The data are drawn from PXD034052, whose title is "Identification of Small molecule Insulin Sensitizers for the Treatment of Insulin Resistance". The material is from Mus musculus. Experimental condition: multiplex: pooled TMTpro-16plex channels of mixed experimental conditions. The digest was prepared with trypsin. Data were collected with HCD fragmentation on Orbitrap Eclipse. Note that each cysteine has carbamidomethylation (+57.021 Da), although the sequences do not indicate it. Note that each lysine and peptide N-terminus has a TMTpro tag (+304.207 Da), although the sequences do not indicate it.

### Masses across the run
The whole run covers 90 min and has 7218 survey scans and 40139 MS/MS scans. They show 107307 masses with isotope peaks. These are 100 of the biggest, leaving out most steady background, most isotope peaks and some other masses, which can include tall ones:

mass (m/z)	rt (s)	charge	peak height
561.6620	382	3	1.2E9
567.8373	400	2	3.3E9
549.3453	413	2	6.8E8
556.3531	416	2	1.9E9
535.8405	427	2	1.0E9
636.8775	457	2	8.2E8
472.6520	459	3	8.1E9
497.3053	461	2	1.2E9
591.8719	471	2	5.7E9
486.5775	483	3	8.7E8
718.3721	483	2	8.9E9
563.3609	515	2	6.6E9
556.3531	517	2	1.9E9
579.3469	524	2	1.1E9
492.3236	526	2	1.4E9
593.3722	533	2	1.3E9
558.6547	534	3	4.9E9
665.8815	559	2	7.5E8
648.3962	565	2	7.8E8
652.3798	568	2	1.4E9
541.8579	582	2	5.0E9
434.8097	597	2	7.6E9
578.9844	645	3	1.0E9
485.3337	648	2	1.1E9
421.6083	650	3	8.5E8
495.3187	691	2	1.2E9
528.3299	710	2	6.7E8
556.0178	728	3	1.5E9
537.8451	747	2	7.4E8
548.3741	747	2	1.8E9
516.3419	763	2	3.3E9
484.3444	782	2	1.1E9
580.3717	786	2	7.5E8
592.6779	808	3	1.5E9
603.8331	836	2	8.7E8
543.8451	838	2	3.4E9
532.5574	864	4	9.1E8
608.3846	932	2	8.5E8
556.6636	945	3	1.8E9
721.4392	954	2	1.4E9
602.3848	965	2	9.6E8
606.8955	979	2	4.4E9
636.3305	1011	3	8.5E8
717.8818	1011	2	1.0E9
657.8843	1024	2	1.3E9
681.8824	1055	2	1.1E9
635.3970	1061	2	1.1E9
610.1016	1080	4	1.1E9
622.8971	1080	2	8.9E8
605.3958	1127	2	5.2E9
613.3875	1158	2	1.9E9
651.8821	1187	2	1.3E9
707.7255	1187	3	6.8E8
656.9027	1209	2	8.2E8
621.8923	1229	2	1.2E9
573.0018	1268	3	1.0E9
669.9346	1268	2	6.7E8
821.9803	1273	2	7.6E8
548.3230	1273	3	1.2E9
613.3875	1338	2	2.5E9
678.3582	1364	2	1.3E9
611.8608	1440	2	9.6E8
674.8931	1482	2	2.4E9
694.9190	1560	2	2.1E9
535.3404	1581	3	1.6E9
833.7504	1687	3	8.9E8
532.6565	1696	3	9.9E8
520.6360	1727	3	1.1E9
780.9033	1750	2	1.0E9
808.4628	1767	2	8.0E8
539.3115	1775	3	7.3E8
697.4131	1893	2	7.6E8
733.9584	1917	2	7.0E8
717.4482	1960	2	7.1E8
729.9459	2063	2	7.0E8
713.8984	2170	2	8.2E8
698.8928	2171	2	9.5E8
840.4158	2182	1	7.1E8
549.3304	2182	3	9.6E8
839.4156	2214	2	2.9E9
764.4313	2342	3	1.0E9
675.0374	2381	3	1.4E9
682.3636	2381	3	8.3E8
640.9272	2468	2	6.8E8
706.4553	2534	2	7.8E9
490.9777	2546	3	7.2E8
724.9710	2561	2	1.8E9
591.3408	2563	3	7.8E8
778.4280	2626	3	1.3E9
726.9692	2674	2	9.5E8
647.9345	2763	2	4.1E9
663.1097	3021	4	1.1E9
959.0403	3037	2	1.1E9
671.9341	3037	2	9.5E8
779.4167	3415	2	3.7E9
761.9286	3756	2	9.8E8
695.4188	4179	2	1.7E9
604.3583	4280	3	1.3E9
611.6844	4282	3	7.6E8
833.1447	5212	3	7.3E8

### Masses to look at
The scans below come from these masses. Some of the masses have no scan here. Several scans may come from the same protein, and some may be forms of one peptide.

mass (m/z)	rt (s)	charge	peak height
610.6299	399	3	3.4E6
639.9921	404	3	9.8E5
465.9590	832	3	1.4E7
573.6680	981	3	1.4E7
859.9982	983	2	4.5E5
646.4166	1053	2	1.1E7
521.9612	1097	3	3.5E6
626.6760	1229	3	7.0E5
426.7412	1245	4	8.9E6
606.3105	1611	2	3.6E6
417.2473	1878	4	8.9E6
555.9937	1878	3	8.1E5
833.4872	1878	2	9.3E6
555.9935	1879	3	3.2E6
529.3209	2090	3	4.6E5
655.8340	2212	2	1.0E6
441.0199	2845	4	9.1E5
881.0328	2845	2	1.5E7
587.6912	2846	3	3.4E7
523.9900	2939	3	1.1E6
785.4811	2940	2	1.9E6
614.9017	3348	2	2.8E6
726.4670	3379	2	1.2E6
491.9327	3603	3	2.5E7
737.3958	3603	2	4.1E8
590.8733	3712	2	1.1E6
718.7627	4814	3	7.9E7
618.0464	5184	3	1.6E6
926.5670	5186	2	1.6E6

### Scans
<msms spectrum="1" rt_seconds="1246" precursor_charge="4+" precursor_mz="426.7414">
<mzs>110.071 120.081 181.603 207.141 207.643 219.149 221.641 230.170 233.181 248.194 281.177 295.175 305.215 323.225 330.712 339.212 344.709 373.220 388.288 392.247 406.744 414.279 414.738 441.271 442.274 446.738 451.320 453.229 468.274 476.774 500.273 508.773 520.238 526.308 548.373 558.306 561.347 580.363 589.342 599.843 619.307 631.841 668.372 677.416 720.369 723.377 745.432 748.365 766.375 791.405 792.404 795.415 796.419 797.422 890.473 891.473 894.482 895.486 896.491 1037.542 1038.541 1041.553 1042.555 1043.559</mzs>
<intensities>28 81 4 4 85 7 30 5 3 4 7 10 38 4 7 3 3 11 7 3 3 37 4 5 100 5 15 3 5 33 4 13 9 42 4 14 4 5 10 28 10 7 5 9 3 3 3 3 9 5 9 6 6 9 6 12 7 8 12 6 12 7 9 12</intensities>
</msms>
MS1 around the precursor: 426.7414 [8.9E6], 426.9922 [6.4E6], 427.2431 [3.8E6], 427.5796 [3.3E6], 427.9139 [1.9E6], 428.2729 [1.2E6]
Likeliest peptide: no reliable match

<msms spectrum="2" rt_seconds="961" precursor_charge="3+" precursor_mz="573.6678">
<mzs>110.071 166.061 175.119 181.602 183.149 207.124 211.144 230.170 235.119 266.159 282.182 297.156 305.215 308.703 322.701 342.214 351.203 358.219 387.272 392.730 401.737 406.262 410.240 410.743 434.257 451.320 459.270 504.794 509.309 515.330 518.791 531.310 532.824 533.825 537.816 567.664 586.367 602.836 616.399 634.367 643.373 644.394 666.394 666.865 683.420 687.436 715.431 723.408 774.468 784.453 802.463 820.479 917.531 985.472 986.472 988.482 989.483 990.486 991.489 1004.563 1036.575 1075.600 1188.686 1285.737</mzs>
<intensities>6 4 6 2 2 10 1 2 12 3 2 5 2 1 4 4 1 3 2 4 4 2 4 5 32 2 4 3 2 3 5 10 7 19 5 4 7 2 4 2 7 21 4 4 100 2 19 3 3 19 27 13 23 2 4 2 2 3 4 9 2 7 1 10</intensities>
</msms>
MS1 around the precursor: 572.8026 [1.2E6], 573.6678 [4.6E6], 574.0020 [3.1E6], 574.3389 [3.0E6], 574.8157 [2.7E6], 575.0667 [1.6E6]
Likeliest peptide: EPLASPHPAQLVR (very strong, 99%)
Explained peaks: H immonium 110.07 | y1 175.12 | PL-CO internal 183.15 | PH-CO internal 207.12 | PL internal 211.14 | PH internal 235.12 | PLA internal 282.18 | PAQ internal 297.16 | whole tag 305.22 | y6 2+ 342.21 | y3 387.27 | a1 406.26 | PAQL internal 410.24 | y7 2+ 410.74 | b1 434.26 | y8 2+ 459.27 | PAQLV internal 509.31 | y4 515.33 | b7 2+ 518.79 | b2 531.31 | parent-H2O 3+ 567.66 | y5 586.37 | b9 2+ 602.84 | a3 616.40 | y12-H2O 2+ 634.37 | y12 2+ 643.37 | b3 644.39 | y6-NH3 666.39 | b10 2+ 666.87 | y6 683.42 | a4 687.44 | b4 715.43 | b11 2+ 723.41 | a5 774.47 | b5-H2O 784.45 | b5 802.46 | y7 820.48 | y8 917.53 | y9 1004.56 | b7 1036.58 | y10 1075.60 | y11 1188.69 | y12 1285.74

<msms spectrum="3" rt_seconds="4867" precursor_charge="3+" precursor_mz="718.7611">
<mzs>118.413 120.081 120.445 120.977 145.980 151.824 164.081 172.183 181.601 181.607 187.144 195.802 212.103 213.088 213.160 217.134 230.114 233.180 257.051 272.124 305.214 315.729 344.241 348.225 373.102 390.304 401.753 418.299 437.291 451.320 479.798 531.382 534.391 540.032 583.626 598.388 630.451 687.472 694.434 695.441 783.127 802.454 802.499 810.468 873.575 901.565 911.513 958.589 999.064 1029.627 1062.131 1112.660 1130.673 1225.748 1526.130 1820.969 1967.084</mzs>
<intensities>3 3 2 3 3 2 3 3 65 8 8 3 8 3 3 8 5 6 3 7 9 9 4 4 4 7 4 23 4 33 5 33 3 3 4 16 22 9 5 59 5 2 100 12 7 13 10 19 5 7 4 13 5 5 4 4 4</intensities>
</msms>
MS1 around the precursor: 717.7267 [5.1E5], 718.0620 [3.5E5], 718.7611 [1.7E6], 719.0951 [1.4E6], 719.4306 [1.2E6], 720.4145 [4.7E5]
Likeliest peptide: ILVGDVGATITDPFK (very strong, 99%)
Explained peaks: F immonium 120.08 | GAT-H2O internal 212.10 | DP internal 213.09 | LV internal 213.16 | GAT internal 230.11 | VGD internal 272.12 | whole tag 305.21 | y3 2+ 348.23 | a1 390.30 | b1 418.30 | y1 451.32 | b2 531.38 | y2 598.39 | b3 630.45 | b4 687.47 | y3 695.44 | b5 802.50 | y4 810.47 | a6 873.58 | b6 901.57 | y5 911.51 | b7 958.59 | b8 1029.63 | b9-H2O 1112.66 | b9 1130.67 | b10-H2O 1225.75

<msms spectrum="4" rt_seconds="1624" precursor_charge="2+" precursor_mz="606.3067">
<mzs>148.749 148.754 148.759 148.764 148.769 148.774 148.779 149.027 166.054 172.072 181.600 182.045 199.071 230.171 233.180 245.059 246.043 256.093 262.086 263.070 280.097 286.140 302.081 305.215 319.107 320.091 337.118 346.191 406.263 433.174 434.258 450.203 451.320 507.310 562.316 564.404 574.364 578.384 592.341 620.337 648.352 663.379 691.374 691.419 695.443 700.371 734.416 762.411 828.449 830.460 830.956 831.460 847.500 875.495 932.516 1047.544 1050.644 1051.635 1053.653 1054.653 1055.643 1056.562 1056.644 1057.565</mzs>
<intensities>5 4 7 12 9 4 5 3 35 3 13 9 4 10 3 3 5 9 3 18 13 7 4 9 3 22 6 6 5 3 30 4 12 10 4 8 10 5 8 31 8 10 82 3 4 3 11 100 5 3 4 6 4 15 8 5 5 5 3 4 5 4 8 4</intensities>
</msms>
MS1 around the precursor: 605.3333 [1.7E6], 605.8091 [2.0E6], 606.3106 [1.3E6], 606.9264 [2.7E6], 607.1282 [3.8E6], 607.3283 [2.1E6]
Likeliest peptide: EWAALGNM[Oxidation] (very strong, 99%)
Explained peaks: y1 166.05 | GN internal 172.07 | y2-H2O 262.09 | y2-NH3 263.07 | y2 280.10 | whole tag 305.22 | y3-H2O 319.11 | y3-NH3 320.09 | y3 337.12 | a1 406.26 | y4-NH3 433.17 | b1 434.26 | y4 450.20 | a2 592.34 | b2 620.34 | a3 663.38 | b3 691.37 | a4 734.42 | b4 762.41 | a5 847.50 | b5 875.50 | b6 932.52

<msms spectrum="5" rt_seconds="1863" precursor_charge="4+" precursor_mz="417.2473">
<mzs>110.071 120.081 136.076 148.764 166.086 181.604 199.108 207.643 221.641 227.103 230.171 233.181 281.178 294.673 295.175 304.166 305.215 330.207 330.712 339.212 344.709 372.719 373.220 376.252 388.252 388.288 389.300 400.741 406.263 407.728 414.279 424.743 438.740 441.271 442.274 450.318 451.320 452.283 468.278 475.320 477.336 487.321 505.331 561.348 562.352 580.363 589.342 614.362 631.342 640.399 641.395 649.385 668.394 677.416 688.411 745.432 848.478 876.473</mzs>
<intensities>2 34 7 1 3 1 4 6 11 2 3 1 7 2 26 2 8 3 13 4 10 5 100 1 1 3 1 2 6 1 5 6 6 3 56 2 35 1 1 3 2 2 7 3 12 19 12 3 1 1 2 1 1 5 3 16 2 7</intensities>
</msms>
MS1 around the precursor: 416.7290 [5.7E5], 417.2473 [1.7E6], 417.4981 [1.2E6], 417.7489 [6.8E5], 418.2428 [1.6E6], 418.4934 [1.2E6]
Likeliest peptide: HFVGMLPEK (very strong, 99%)
Explained peaks: H immonium 110.07 | F immonium 120.08 | PE-CO internal 199.11 | b1 2+ 221.64 | PE internal 227.10 | b2 2+ 295.18 | FVG internal 304.17 | whole tag 305.22 | y3-H2O 2+ 330.21 | y3 2+ 339.21 | b3 2+ 344.71 | b4 2+ 373.22 | a1 414.28 | b5 2+ 438.74 | b1 442.27 | y1 451.32 | a2 561.35 | y2-H2O 562.35 | y2 580.36 | b2 589.34 | y3 677.42 | b3 688.41 | b4 745.43 | a5 848.48 | b5 876.47

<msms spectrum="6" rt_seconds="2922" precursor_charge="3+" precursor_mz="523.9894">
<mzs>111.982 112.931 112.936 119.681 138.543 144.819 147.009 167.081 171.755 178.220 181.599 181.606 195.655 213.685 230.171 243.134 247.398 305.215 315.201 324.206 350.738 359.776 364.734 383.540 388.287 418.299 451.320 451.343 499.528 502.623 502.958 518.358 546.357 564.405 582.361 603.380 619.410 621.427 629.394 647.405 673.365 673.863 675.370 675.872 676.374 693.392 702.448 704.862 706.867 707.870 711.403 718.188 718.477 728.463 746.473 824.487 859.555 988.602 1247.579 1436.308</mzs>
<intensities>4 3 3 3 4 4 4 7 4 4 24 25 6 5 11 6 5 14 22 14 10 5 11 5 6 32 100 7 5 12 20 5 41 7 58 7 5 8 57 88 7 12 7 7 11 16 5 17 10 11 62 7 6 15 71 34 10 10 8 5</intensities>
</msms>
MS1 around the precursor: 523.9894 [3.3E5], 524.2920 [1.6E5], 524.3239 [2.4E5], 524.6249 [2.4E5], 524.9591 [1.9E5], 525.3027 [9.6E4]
Likeliest peptide: LQTVIEMK (very strong, 99%)
Explained peaks: IE internal 243.13 | whole tag 305.22 | b1 418.30 | y1 451.32 | a2 518.36 | b2 546.36 | y2 582.36 | a3 619.41 | b3-H2O 629.39 | b3 647.41 | y3-H2O 693.39 | y3 711.40 | a4 718.48 | b4-H2O 728.46 | b4 746.47 | y4 824.49 | b5 859.56 | b6 988.60

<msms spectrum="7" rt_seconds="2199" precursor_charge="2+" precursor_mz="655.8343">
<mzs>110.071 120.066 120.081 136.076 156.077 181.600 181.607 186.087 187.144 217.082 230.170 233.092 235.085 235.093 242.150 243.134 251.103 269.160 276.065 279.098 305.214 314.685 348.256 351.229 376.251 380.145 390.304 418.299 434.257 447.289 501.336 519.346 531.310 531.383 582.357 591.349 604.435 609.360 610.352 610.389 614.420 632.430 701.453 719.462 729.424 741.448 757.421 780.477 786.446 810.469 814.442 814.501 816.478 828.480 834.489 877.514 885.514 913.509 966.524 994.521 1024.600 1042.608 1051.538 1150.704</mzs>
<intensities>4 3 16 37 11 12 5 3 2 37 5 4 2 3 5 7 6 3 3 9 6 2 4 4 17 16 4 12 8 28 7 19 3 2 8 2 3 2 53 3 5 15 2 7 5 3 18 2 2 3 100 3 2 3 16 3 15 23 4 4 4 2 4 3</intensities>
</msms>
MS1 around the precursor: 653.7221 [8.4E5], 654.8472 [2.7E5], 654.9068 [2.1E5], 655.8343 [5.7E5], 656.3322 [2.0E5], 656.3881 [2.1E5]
Likeliest peptide: AAYFGVYDT (very strong, 99%)
Explained peaks: y1 120.07 | F immonium 120.08 | Y immonium 136.08 | y2-H2O 217.08 | y2 235.09 | YD-CO internal 251.10 | YD internal 279.10 | whole tag 305.21 | a1 348.26 | b1 376.25 | y3-H2O 380.15 | b2 447.29 | a3 582.36 | b3 610.35 | a4 729.42 | b4 757.42 | a5 786.45 | b5 814.44 | a6 885.51 | b6 913.51

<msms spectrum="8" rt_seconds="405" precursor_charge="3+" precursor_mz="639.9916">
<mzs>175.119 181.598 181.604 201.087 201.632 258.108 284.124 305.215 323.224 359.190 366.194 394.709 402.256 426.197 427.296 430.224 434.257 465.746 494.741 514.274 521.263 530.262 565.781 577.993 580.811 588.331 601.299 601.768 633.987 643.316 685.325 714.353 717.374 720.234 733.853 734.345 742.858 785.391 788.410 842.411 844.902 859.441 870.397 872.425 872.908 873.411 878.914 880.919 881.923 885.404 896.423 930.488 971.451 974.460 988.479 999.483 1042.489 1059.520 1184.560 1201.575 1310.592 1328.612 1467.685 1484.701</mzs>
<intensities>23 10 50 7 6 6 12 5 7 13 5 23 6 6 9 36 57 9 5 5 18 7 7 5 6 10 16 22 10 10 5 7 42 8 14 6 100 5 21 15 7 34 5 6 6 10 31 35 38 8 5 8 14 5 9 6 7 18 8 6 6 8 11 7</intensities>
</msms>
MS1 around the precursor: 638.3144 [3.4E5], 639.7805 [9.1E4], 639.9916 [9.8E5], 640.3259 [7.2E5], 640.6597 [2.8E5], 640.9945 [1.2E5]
Likeliest peptide: EPGEAAAEGAAEEARR (very strong, 99%)
Explained peaks: y1 175.12 | EA internal 201.09 | y3 2+ 201.63 | GEA internal 258.11 | PGE internal 284.12 | whole tag 305.22 | y6 2+ 366.19 | y3 402.26 | PGEAA internal 426.20 | y8 2+ 430.22 | b1 434.26 | y9 2+ 494.74 | y4-NH3 514.27 | y10 2+ 530.26 | y11 2+ 565.78 | b3 588.33 | y12 2+ 601.30 | parent-H2O 3+ 633.99 | y5-NH3 643.32 | y14-H2O 2+ 685.33 | y6-NH3 714.35 | b4 717.37 | y15-H2O 2+ 733.85 | y15-NH3 2+ 734.35 | y15 2+ 742.86 | y7-NH3 785.39 | b5 788.41 | y8-NH3 842.41 | b6 859.44 | b15 2+ 872.43 | b7 930.49 | y9-NH3 971.45 | y9 988.48 | y10-NH3 1042.49 | b8 1059.52 | y12-NH3 1184.56 | y15-NH3 1467.69 | y15 1484.70

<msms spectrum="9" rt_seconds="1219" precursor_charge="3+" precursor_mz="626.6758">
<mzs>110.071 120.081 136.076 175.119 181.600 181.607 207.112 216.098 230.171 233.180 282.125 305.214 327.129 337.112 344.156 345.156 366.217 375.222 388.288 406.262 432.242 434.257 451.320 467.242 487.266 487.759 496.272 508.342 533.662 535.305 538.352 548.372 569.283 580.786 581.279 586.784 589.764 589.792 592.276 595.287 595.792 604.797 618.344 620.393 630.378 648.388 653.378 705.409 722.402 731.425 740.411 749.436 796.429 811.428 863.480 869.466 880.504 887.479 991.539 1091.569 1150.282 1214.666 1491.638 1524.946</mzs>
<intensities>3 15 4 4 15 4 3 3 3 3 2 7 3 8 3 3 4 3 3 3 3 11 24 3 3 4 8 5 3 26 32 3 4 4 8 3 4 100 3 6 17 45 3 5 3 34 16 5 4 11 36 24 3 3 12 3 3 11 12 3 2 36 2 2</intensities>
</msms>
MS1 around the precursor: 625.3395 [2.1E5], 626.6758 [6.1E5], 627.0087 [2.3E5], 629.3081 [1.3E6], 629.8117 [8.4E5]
Likeliest peptide: ETLTNQFSDSK (very strong, 99%)
Explained peaks: F immonium 120.08 | TN internal 216.10 | whole tag 305.21 | TNQ internal 344.16 | a1 406.26 | b1 434.26 | y1 451.32 | b2 535.31 | y2 538.35 | a3 620.39 | b3-H2O 630.38 | b3 648.39 | y3 653.38 | y4-H2O 722.40 | b4-H2O 731.43 | y4 740.41 | b4 749.44 | b5 863.48 | y5-H2O 869.47 | y5 887.48 | b6 991.54

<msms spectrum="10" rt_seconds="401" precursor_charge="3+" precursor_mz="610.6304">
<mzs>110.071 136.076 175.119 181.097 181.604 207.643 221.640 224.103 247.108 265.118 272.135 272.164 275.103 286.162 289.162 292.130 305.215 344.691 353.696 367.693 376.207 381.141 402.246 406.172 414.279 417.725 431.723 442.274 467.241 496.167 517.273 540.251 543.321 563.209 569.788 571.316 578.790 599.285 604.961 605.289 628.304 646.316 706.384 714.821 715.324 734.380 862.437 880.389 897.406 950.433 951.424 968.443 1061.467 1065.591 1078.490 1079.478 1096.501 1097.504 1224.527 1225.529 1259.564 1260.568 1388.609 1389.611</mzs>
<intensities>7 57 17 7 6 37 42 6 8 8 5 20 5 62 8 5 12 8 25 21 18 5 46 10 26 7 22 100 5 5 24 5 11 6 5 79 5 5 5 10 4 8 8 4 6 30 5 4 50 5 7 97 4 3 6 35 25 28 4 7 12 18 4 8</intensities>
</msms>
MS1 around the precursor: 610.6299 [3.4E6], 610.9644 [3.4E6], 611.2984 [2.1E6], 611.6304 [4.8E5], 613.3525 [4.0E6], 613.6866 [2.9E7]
Likeliest peptide: HEYQAN[Ammonia-loss]GPEDLNR (moderate, 70%)
Explained peaks: H immonium 110.07 | Y immonium 136.08 | y1 175.12 | b1 2+ 221.64 | y2-NH3 272.14 | b2 2+ 286.16 | y2 289.16 | YQ internal 292.13 | whole tag 305.22 | b3 2+ 367.69 | N[Ammonia-loss]GPE internal 381.14 | y3 402.25 | a1 414.28 | b4 2+ 431.72 | b1 442.27 | b5 2+ 467.24 | y4 517.27 | a2 543.32 | b2 571.32 | y5-H2O 628.30 | y5 646.32 | a3 706.38 | b10 2+ 714.82 | b10 2+ M+1 715.32 | b3 734.38 | b4 862.44 | y8 897.41 | y9-H2O 950.43 | y9-NH3 951.42 | y9 968.44 | y10-H2O 1078.49 | y10-NH3 1079.48 | y10 1096.50 | y10 M+1 1097.50 | y11 1259.56 | y11 M+1 1260.57 | y12 1388.61

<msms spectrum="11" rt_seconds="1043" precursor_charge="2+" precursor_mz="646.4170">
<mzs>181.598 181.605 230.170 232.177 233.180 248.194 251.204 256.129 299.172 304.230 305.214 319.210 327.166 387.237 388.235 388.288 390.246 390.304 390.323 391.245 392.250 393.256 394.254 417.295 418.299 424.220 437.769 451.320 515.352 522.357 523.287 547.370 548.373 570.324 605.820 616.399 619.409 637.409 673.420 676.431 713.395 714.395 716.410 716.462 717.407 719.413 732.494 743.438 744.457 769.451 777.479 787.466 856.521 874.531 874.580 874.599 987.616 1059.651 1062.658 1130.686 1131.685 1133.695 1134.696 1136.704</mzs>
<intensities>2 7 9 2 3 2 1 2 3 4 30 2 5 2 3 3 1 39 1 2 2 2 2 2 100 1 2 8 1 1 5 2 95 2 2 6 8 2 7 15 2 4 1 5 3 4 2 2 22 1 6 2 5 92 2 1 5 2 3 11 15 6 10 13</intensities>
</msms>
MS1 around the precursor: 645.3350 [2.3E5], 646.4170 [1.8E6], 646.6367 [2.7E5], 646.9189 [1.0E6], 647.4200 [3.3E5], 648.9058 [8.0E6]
Likeliest peptide: LPTGAPK (very strong, 99%)
Explained peaks: PTG internal 256.13 | whole tag 305.21 | PTGA internal 327.17 | a1 390.30 | b1 418.30 | PTGAP internal 424.22 | y6 2+ 437.77 | y1 451.32 | b2 515.35 | y2 548.37 | b3 616.40 | y3 619.41 | parent-H2O 2+ 637.41 | b4 673.42 | y4 676.43 | a5 716.46 | b5 744.46 | y5 777.48 | y6-H2O 856.52 | y6 874.53

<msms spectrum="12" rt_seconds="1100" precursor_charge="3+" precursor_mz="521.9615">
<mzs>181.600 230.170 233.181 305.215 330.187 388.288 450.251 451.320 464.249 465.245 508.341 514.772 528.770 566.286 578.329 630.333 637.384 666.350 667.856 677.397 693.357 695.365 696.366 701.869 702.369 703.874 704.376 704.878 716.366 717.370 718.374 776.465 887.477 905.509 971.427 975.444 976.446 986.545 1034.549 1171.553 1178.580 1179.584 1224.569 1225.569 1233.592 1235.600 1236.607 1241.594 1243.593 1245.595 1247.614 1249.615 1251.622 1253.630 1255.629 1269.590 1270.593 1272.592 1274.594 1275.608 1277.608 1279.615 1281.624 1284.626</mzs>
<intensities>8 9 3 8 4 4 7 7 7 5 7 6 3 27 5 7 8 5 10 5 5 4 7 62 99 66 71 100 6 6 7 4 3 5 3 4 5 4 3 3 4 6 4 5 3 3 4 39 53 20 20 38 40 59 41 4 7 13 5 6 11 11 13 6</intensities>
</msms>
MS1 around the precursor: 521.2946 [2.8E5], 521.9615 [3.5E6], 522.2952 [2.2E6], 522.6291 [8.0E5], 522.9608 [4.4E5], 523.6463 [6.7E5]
Likeliest peptide: CIVVEEGK with a sodium ion in place of a proton (+21.982 Da); the site is not settled (weak, 40%)
Explained peaks: whole tag 305.22 | y3 2+ 330.19 | y1 451.32 | b1 465.25 | y2 508.34 | b2 578.33 | b3 677.40 | b4 776.47 | y5 887.48 | b5 905.51 | y6 986.55

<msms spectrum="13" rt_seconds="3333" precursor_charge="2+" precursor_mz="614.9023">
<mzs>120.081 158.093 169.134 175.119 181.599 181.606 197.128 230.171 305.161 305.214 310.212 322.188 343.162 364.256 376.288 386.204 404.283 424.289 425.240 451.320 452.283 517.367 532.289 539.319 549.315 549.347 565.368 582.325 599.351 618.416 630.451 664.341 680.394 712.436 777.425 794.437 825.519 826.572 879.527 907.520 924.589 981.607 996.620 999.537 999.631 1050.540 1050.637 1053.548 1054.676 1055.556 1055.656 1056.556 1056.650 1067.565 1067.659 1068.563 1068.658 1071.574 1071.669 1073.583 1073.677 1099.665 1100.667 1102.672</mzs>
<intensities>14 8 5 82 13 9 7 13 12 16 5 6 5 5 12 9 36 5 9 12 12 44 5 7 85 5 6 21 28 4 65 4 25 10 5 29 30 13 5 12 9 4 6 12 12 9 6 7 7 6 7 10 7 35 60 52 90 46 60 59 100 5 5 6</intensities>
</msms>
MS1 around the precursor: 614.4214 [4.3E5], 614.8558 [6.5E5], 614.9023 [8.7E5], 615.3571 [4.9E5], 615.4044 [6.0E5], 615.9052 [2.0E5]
Likeliest peptide: VLIPVLDR (very strong, 98%)
Explained peaks: y1-NH3 158.09 | y1 175.12 | whole tag 305.21 | IPV internal 310.21 | a1 376.29 | y3-NH3 386.20 | b1 404.28 | PVLD internal 425.24 | b2 517.37 | y5-NH3 582.33 | y5 599.35 | b3 630.45 | y6 712.44 | y7 825.52 | b5 826.57 | b7 1054.68

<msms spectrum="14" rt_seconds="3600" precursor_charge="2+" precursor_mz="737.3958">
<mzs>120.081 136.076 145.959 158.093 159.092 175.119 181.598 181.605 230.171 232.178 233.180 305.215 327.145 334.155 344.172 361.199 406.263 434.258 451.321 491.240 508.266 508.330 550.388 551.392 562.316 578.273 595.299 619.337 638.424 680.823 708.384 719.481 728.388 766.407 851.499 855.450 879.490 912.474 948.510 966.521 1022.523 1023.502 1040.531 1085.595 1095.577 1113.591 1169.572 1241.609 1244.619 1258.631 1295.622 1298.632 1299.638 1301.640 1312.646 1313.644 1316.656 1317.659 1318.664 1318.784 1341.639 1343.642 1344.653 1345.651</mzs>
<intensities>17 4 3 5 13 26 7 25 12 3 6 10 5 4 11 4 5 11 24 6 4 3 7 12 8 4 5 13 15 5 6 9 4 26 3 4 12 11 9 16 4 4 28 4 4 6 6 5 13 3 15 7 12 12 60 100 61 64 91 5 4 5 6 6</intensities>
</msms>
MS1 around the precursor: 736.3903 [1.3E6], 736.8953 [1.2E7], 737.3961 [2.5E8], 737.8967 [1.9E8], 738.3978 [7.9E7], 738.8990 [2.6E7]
Likeliest peptide: EQGFLSFWR (very strong, 99%)
Explained peaks: F immonium 120.08 | y1-NH3 158.09 | W immonium 159.09 | y1 175.12 | whole tag 305.22 | y2-NH3 344.17 | y2 361.20 | a1 406.26 | b1 434.26 | y3-NH3 491.24 | y3 508.27 | b2 562.32 | y4-NH3 578.27 | y4 595.30 | b3 619.34 | y5 708.38 | parent-H2O 2+ 728.39 | b4 766.41 | a5 851.50 | y6 855.45 | b5 879.49 | y7 912.47 | b6-H2O 948.51 | b6 966.52 | y8-H2O 1022.52 | y8-NH3 1023.50 | y8 1040.53 | a7 1085.60 | b7-H2O 1095.58 | b7 1113.59

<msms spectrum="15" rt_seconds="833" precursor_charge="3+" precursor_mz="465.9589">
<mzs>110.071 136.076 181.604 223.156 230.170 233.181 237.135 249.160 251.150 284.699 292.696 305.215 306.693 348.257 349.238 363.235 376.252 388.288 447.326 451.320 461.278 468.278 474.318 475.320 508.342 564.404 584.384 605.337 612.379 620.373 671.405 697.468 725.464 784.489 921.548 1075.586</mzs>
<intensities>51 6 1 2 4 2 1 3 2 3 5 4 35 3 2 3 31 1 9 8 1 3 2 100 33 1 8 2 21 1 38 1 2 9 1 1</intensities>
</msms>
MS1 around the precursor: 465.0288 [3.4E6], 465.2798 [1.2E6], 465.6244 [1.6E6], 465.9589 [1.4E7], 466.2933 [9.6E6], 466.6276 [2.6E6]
Likeliest peptide: AVHLYGK (very strong, 99%)
Explained peaks: H immonium 110.07 | Y immonium 136.08 | HL-CO internal 223.16 | VH internal 237.14 | HL internal 251.15 | whole tag 305.22 | b3 2+ 306.69 | a1 348.26 | b4 2+ 363.24 | b1 376.25 | a2 447.33 | y1 451.32 | y5 2+ 461.28 | b2 475.32 | y2 508.34 | a3 584.38 | b3 612.38 | y3 671.41 | a4 697.47 | b4 725.46 | y4 784.49 | y5 921.55

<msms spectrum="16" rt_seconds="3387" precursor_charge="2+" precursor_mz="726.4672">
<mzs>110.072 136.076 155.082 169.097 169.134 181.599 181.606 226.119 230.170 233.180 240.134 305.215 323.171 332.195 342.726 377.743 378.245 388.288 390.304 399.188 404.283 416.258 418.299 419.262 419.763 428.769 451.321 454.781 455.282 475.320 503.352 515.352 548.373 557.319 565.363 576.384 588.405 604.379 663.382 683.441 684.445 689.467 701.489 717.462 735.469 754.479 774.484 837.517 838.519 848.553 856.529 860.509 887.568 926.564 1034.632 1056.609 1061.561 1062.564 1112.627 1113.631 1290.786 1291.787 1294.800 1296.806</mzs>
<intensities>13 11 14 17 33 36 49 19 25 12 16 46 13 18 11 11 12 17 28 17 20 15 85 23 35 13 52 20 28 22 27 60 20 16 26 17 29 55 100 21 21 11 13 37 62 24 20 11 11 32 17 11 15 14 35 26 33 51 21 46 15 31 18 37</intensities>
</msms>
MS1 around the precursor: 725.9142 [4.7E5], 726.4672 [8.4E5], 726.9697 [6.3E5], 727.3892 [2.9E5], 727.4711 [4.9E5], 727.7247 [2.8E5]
Likeliest peptide: LWIGLNK (very strong, 99%)
Explained peaks: whole tag 305.22 | a1 390.30 | b1 418.30 | y1 451.32 | y2 565.36 | a2 576.38 | b2 604.38 | a3 689.47 | b3 717.46 | y4 735.47 | b4 774.48 | y5 848.55 | b5 887.57 | y6 1034.63

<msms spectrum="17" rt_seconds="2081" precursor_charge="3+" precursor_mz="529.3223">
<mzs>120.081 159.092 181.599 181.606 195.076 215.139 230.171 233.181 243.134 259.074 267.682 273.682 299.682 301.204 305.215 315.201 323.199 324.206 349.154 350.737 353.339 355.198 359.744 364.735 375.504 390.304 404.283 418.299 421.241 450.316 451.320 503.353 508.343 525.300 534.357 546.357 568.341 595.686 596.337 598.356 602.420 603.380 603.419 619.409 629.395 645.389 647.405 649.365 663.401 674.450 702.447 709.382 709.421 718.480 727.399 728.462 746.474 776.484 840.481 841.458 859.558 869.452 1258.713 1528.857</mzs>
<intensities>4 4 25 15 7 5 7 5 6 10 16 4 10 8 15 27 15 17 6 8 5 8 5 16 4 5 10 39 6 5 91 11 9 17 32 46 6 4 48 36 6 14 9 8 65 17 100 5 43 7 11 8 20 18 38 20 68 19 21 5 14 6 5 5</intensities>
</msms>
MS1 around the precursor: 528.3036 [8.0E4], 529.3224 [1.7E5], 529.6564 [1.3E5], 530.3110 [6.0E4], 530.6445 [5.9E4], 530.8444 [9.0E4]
Compared with scan 6, the neutral mass is about 16.00 Da heavier. Recurring here: scan 6's b1, b2, b3, b4, b5 and y1. Moved by the same mass: scan 6's y2 to 598.36, y3 to 727.40, y4 to 840.48.
Likeliest peptide: LQTVIEM[Oxidation]K (very strong, 99%)
Explained peaks: IE-CO internal 215.14 | IE internal 243.13 | y2-CH4SO 2+ 267.68 | y2 2+ 299.68 | whole tag 305.22 | y3-H2O 2+ 355.20 | a1 390.30 | b1 418.30 | y1 451.32 | y2-CH4SO 534.36 | b2 546.36 | y2 598.36 | a3 619.41 | b3-H2O 629.40 | b3 647.41 | y3-CH4SO 663.40 | y3-H2O 709.38 | a4 718.48 | y3 727.40 | b4-H2O 728.46 | b4 746.47 | y4-CH4SO 776.48 | y4 840.48 | b5 859.56

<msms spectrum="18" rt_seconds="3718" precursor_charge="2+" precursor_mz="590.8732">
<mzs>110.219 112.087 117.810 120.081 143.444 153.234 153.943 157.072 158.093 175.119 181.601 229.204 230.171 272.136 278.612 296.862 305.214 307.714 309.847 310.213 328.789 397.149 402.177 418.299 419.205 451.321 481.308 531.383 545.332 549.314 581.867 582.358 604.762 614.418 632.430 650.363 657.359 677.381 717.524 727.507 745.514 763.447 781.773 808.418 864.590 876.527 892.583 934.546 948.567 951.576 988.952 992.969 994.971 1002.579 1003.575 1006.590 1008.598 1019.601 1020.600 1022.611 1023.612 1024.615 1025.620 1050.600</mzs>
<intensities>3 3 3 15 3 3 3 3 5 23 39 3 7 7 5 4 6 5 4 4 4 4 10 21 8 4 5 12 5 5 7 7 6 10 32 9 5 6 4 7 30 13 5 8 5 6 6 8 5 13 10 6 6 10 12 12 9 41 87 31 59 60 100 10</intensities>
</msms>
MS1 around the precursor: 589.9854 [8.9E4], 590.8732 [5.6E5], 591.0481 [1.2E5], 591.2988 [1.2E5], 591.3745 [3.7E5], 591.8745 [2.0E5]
Likeliest peptide: LLTLFNR (very strong, 99%)
Explained peaks: R-NH3 immonium 112.09 | F immonium 120.08 | y1-NH3 158.09 | y1 175.12 | y2-NH3 272.14 | whole tag 305.21 | b1 418.30 | y3-NH3 419.21 | b2 531.38 | y4 549.31 | parent-H2O 2+ 581.87 | parent-NH3 2+ 582.36 | b3-H2O 614.42 | b3 632.43 | y5 650.36 | a4 717.52 | b4-H2O 727.51 | b4 745.51 | y6 763.45 | a5 864.59 | b5 892.58

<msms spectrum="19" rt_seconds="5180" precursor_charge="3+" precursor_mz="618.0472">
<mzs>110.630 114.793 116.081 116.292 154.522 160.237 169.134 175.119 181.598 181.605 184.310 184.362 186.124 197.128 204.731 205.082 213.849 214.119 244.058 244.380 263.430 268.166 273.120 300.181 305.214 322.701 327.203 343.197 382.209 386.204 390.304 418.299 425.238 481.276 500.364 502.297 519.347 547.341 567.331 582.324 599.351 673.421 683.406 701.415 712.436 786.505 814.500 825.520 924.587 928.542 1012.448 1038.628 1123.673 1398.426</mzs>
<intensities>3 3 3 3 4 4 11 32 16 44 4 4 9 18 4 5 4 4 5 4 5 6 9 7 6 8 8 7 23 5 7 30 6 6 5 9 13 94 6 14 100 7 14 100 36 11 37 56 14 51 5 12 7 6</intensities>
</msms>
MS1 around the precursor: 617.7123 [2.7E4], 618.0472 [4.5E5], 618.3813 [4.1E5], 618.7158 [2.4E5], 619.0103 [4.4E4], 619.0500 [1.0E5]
Relative to scan 13, this peptide measures about 623.33 Da heavier. Recurring here: that scan's y1, y5, y6 and y7.
Likeliest peptide: LEPGLNVLIPVLDR (very strong, 99%)
Explained peaks: PV-CO internal 169.13 | y1 175.12 | NV-CO internal 186.12 | PV internal 197.13 | NV internal 214.12 | PGL internal 268.17 | y2-NH3 273.12 | y5 2+ 300.18 | whole tag 305.21 | LNV internal 327.20 | PGLN internal 382.21 | y3-NH3 386.20 | a1 390.30 | b1 418.30 | PVLD internal 425.24 | PGLNV internal 481.28 | y4 502.30 | a2 519.35 | b2 547.34 | y5-NH3 582.32 | y5 599.35 | a4 673.42 | b4-H2O 683.41 | b4 701.42 | y6 712.44 | a5 786.51 | b5 814.50 | y7 825.52 | y8 924.59 | b6 928.54 | y9 1038.63 | b8-NH3 1123.67

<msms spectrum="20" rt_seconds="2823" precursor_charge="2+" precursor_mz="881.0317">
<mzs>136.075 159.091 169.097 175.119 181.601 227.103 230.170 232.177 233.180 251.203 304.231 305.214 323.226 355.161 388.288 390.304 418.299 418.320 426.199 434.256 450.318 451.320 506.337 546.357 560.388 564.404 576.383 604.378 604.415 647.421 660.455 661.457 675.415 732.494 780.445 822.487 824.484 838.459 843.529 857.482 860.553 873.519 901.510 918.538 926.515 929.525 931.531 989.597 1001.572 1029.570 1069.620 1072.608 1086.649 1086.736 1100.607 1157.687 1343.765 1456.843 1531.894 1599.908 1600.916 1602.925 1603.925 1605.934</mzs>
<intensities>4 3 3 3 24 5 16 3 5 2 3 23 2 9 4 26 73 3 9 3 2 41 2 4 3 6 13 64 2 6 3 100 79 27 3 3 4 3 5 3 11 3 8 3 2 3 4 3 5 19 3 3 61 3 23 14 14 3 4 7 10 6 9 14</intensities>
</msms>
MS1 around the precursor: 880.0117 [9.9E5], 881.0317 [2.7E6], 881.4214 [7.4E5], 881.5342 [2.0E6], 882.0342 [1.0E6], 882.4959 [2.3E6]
Likeliest peptide: LWAPEQAPLK (very strong, 99%)
Explained peaks: W immonium 159.09 | AP internal 169.10 | PE internal 227.10 | whole tag 305.21 | PEQ internal 355.16 | a1 390.30 | b1 418.30 | APEQ internal 426.20 | y1 451.32 | y2 564.40 | a2 576.38 | b2 604.38 | a3 647.42 | y3 661.46 | b3 675.42 | y4 732.49 | y5-NH3 843.53 | y5 860.55 | a5 873.52 | b5 901.51 | y6 989.60 | a6 1001.57 | b6 1029.57 | y7-NH3 1069.62 | a7 1072.61 | y7 1086.65 | b7 1100.61 | y8 1157.69 | y9 1343.77

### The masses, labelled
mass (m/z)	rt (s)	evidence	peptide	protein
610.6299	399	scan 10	HEYQAN[Ammonia-loss]GPEDLNR (uncertain)	Dstn, if the peptide is right
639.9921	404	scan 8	EPGEAAAEGAAEEARR	Acbd3
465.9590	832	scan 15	AVHLYGK	Sgta
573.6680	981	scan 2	EPLASPHPAQLVR	Acin1
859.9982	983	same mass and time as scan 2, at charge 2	EPLASPHPAQLVR	Acin1
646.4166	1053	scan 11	LPTGAPK	Ckap5
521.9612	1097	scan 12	CIVVEEGK with a sodium ion in place of a proton (+21.982 Da); the site is not settled (only a guess)	Dstn, if the peptide is right
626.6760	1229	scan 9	ETLTNQFSDSK	Erc1
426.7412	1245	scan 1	unlabelled	-
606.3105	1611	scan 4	EWAALGNM[Oxidation]	Acbd3
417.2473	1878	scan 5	HFVGMLPEK	Dstn
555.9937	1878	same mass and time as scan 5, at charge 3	HFVGMLPEK	Dstn
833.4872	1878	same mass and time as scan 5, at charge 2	HFVGMLPEK	Dstn
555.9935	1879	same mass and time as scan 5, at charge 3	HFVGMLPEK	Dstn
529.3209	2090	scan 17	LQTVIEM[Oxidation]K	Erc1 (or a close relative)
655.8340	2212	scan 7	AAYFGVYDT	Slc25a4
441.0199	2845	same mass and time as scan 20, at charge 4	LWAPEQAPLK	Dstn
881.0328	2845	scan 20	LWAPEQAPLK	Dstn
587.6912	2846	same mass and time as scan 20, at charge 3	LWAPEQAPLK	Dstn
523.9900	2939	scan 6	LQTVIEMK	Erc1 (or a close relative)
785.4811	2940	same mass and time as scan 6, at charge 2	LQTVIEMK	Erc1 (or a close relative)
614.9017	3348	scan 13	VLIPVLDR	Stoml2
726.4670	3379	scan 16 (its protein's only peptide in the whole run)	LWIGLNK	Ly75 (rests on one peptide)
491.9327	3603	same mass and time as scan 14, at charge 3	EQGFLSFWR	Slc25a4
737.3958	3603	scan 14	EQGFLSFWR	Slc25a4
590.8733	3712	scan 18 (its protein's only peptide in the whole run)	LLTLFNR	Cul5 (rests on one peptide)
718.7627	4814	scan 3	ILVGDVGATITDPFK	Dstn
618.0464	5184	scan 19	LEPGLNVLIPVLDR	Stoml2
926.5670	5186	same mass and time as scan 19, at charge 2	LEPGLNVLIPVLDR	Stoml2

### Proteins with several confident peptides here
- Scans 3, 5 and 20: 3 peptides of Destrin (Dstn, Q9R0P5). These scans cover residues 55-78 and 103-112 of its 165 residues. Scans 10 and 12 may belong here too.
- Scans 4 and 8: 2 peptides of Golgi resident protein GCP60 (Acbd3, Q8BMP6). These scans cover residues 56-71 and 142-149 of its 525 residues.
- Scans 6, 9 and 17: 2 peptides of ELKS/Rab6-interacting/CAST family member 1 (Erc1, Q99MI1). These scans cover residues 380-387 and 490-500 of its 1120 residues. 1 of the peptides could also come from a close relative.
- Scans 7 and 14: 2 peptides of ADP/ATP translocase 1 (Slc25a4, P48962). These scans cover residues 64-72 and 189-197 of its 298 residues.
- Scans 13 and 19: 2 peptides of Stomatin-like protein 2, mitochondrial (Stoml2, Q99JB2). These scans cover residues 59-72 of its 353 residues.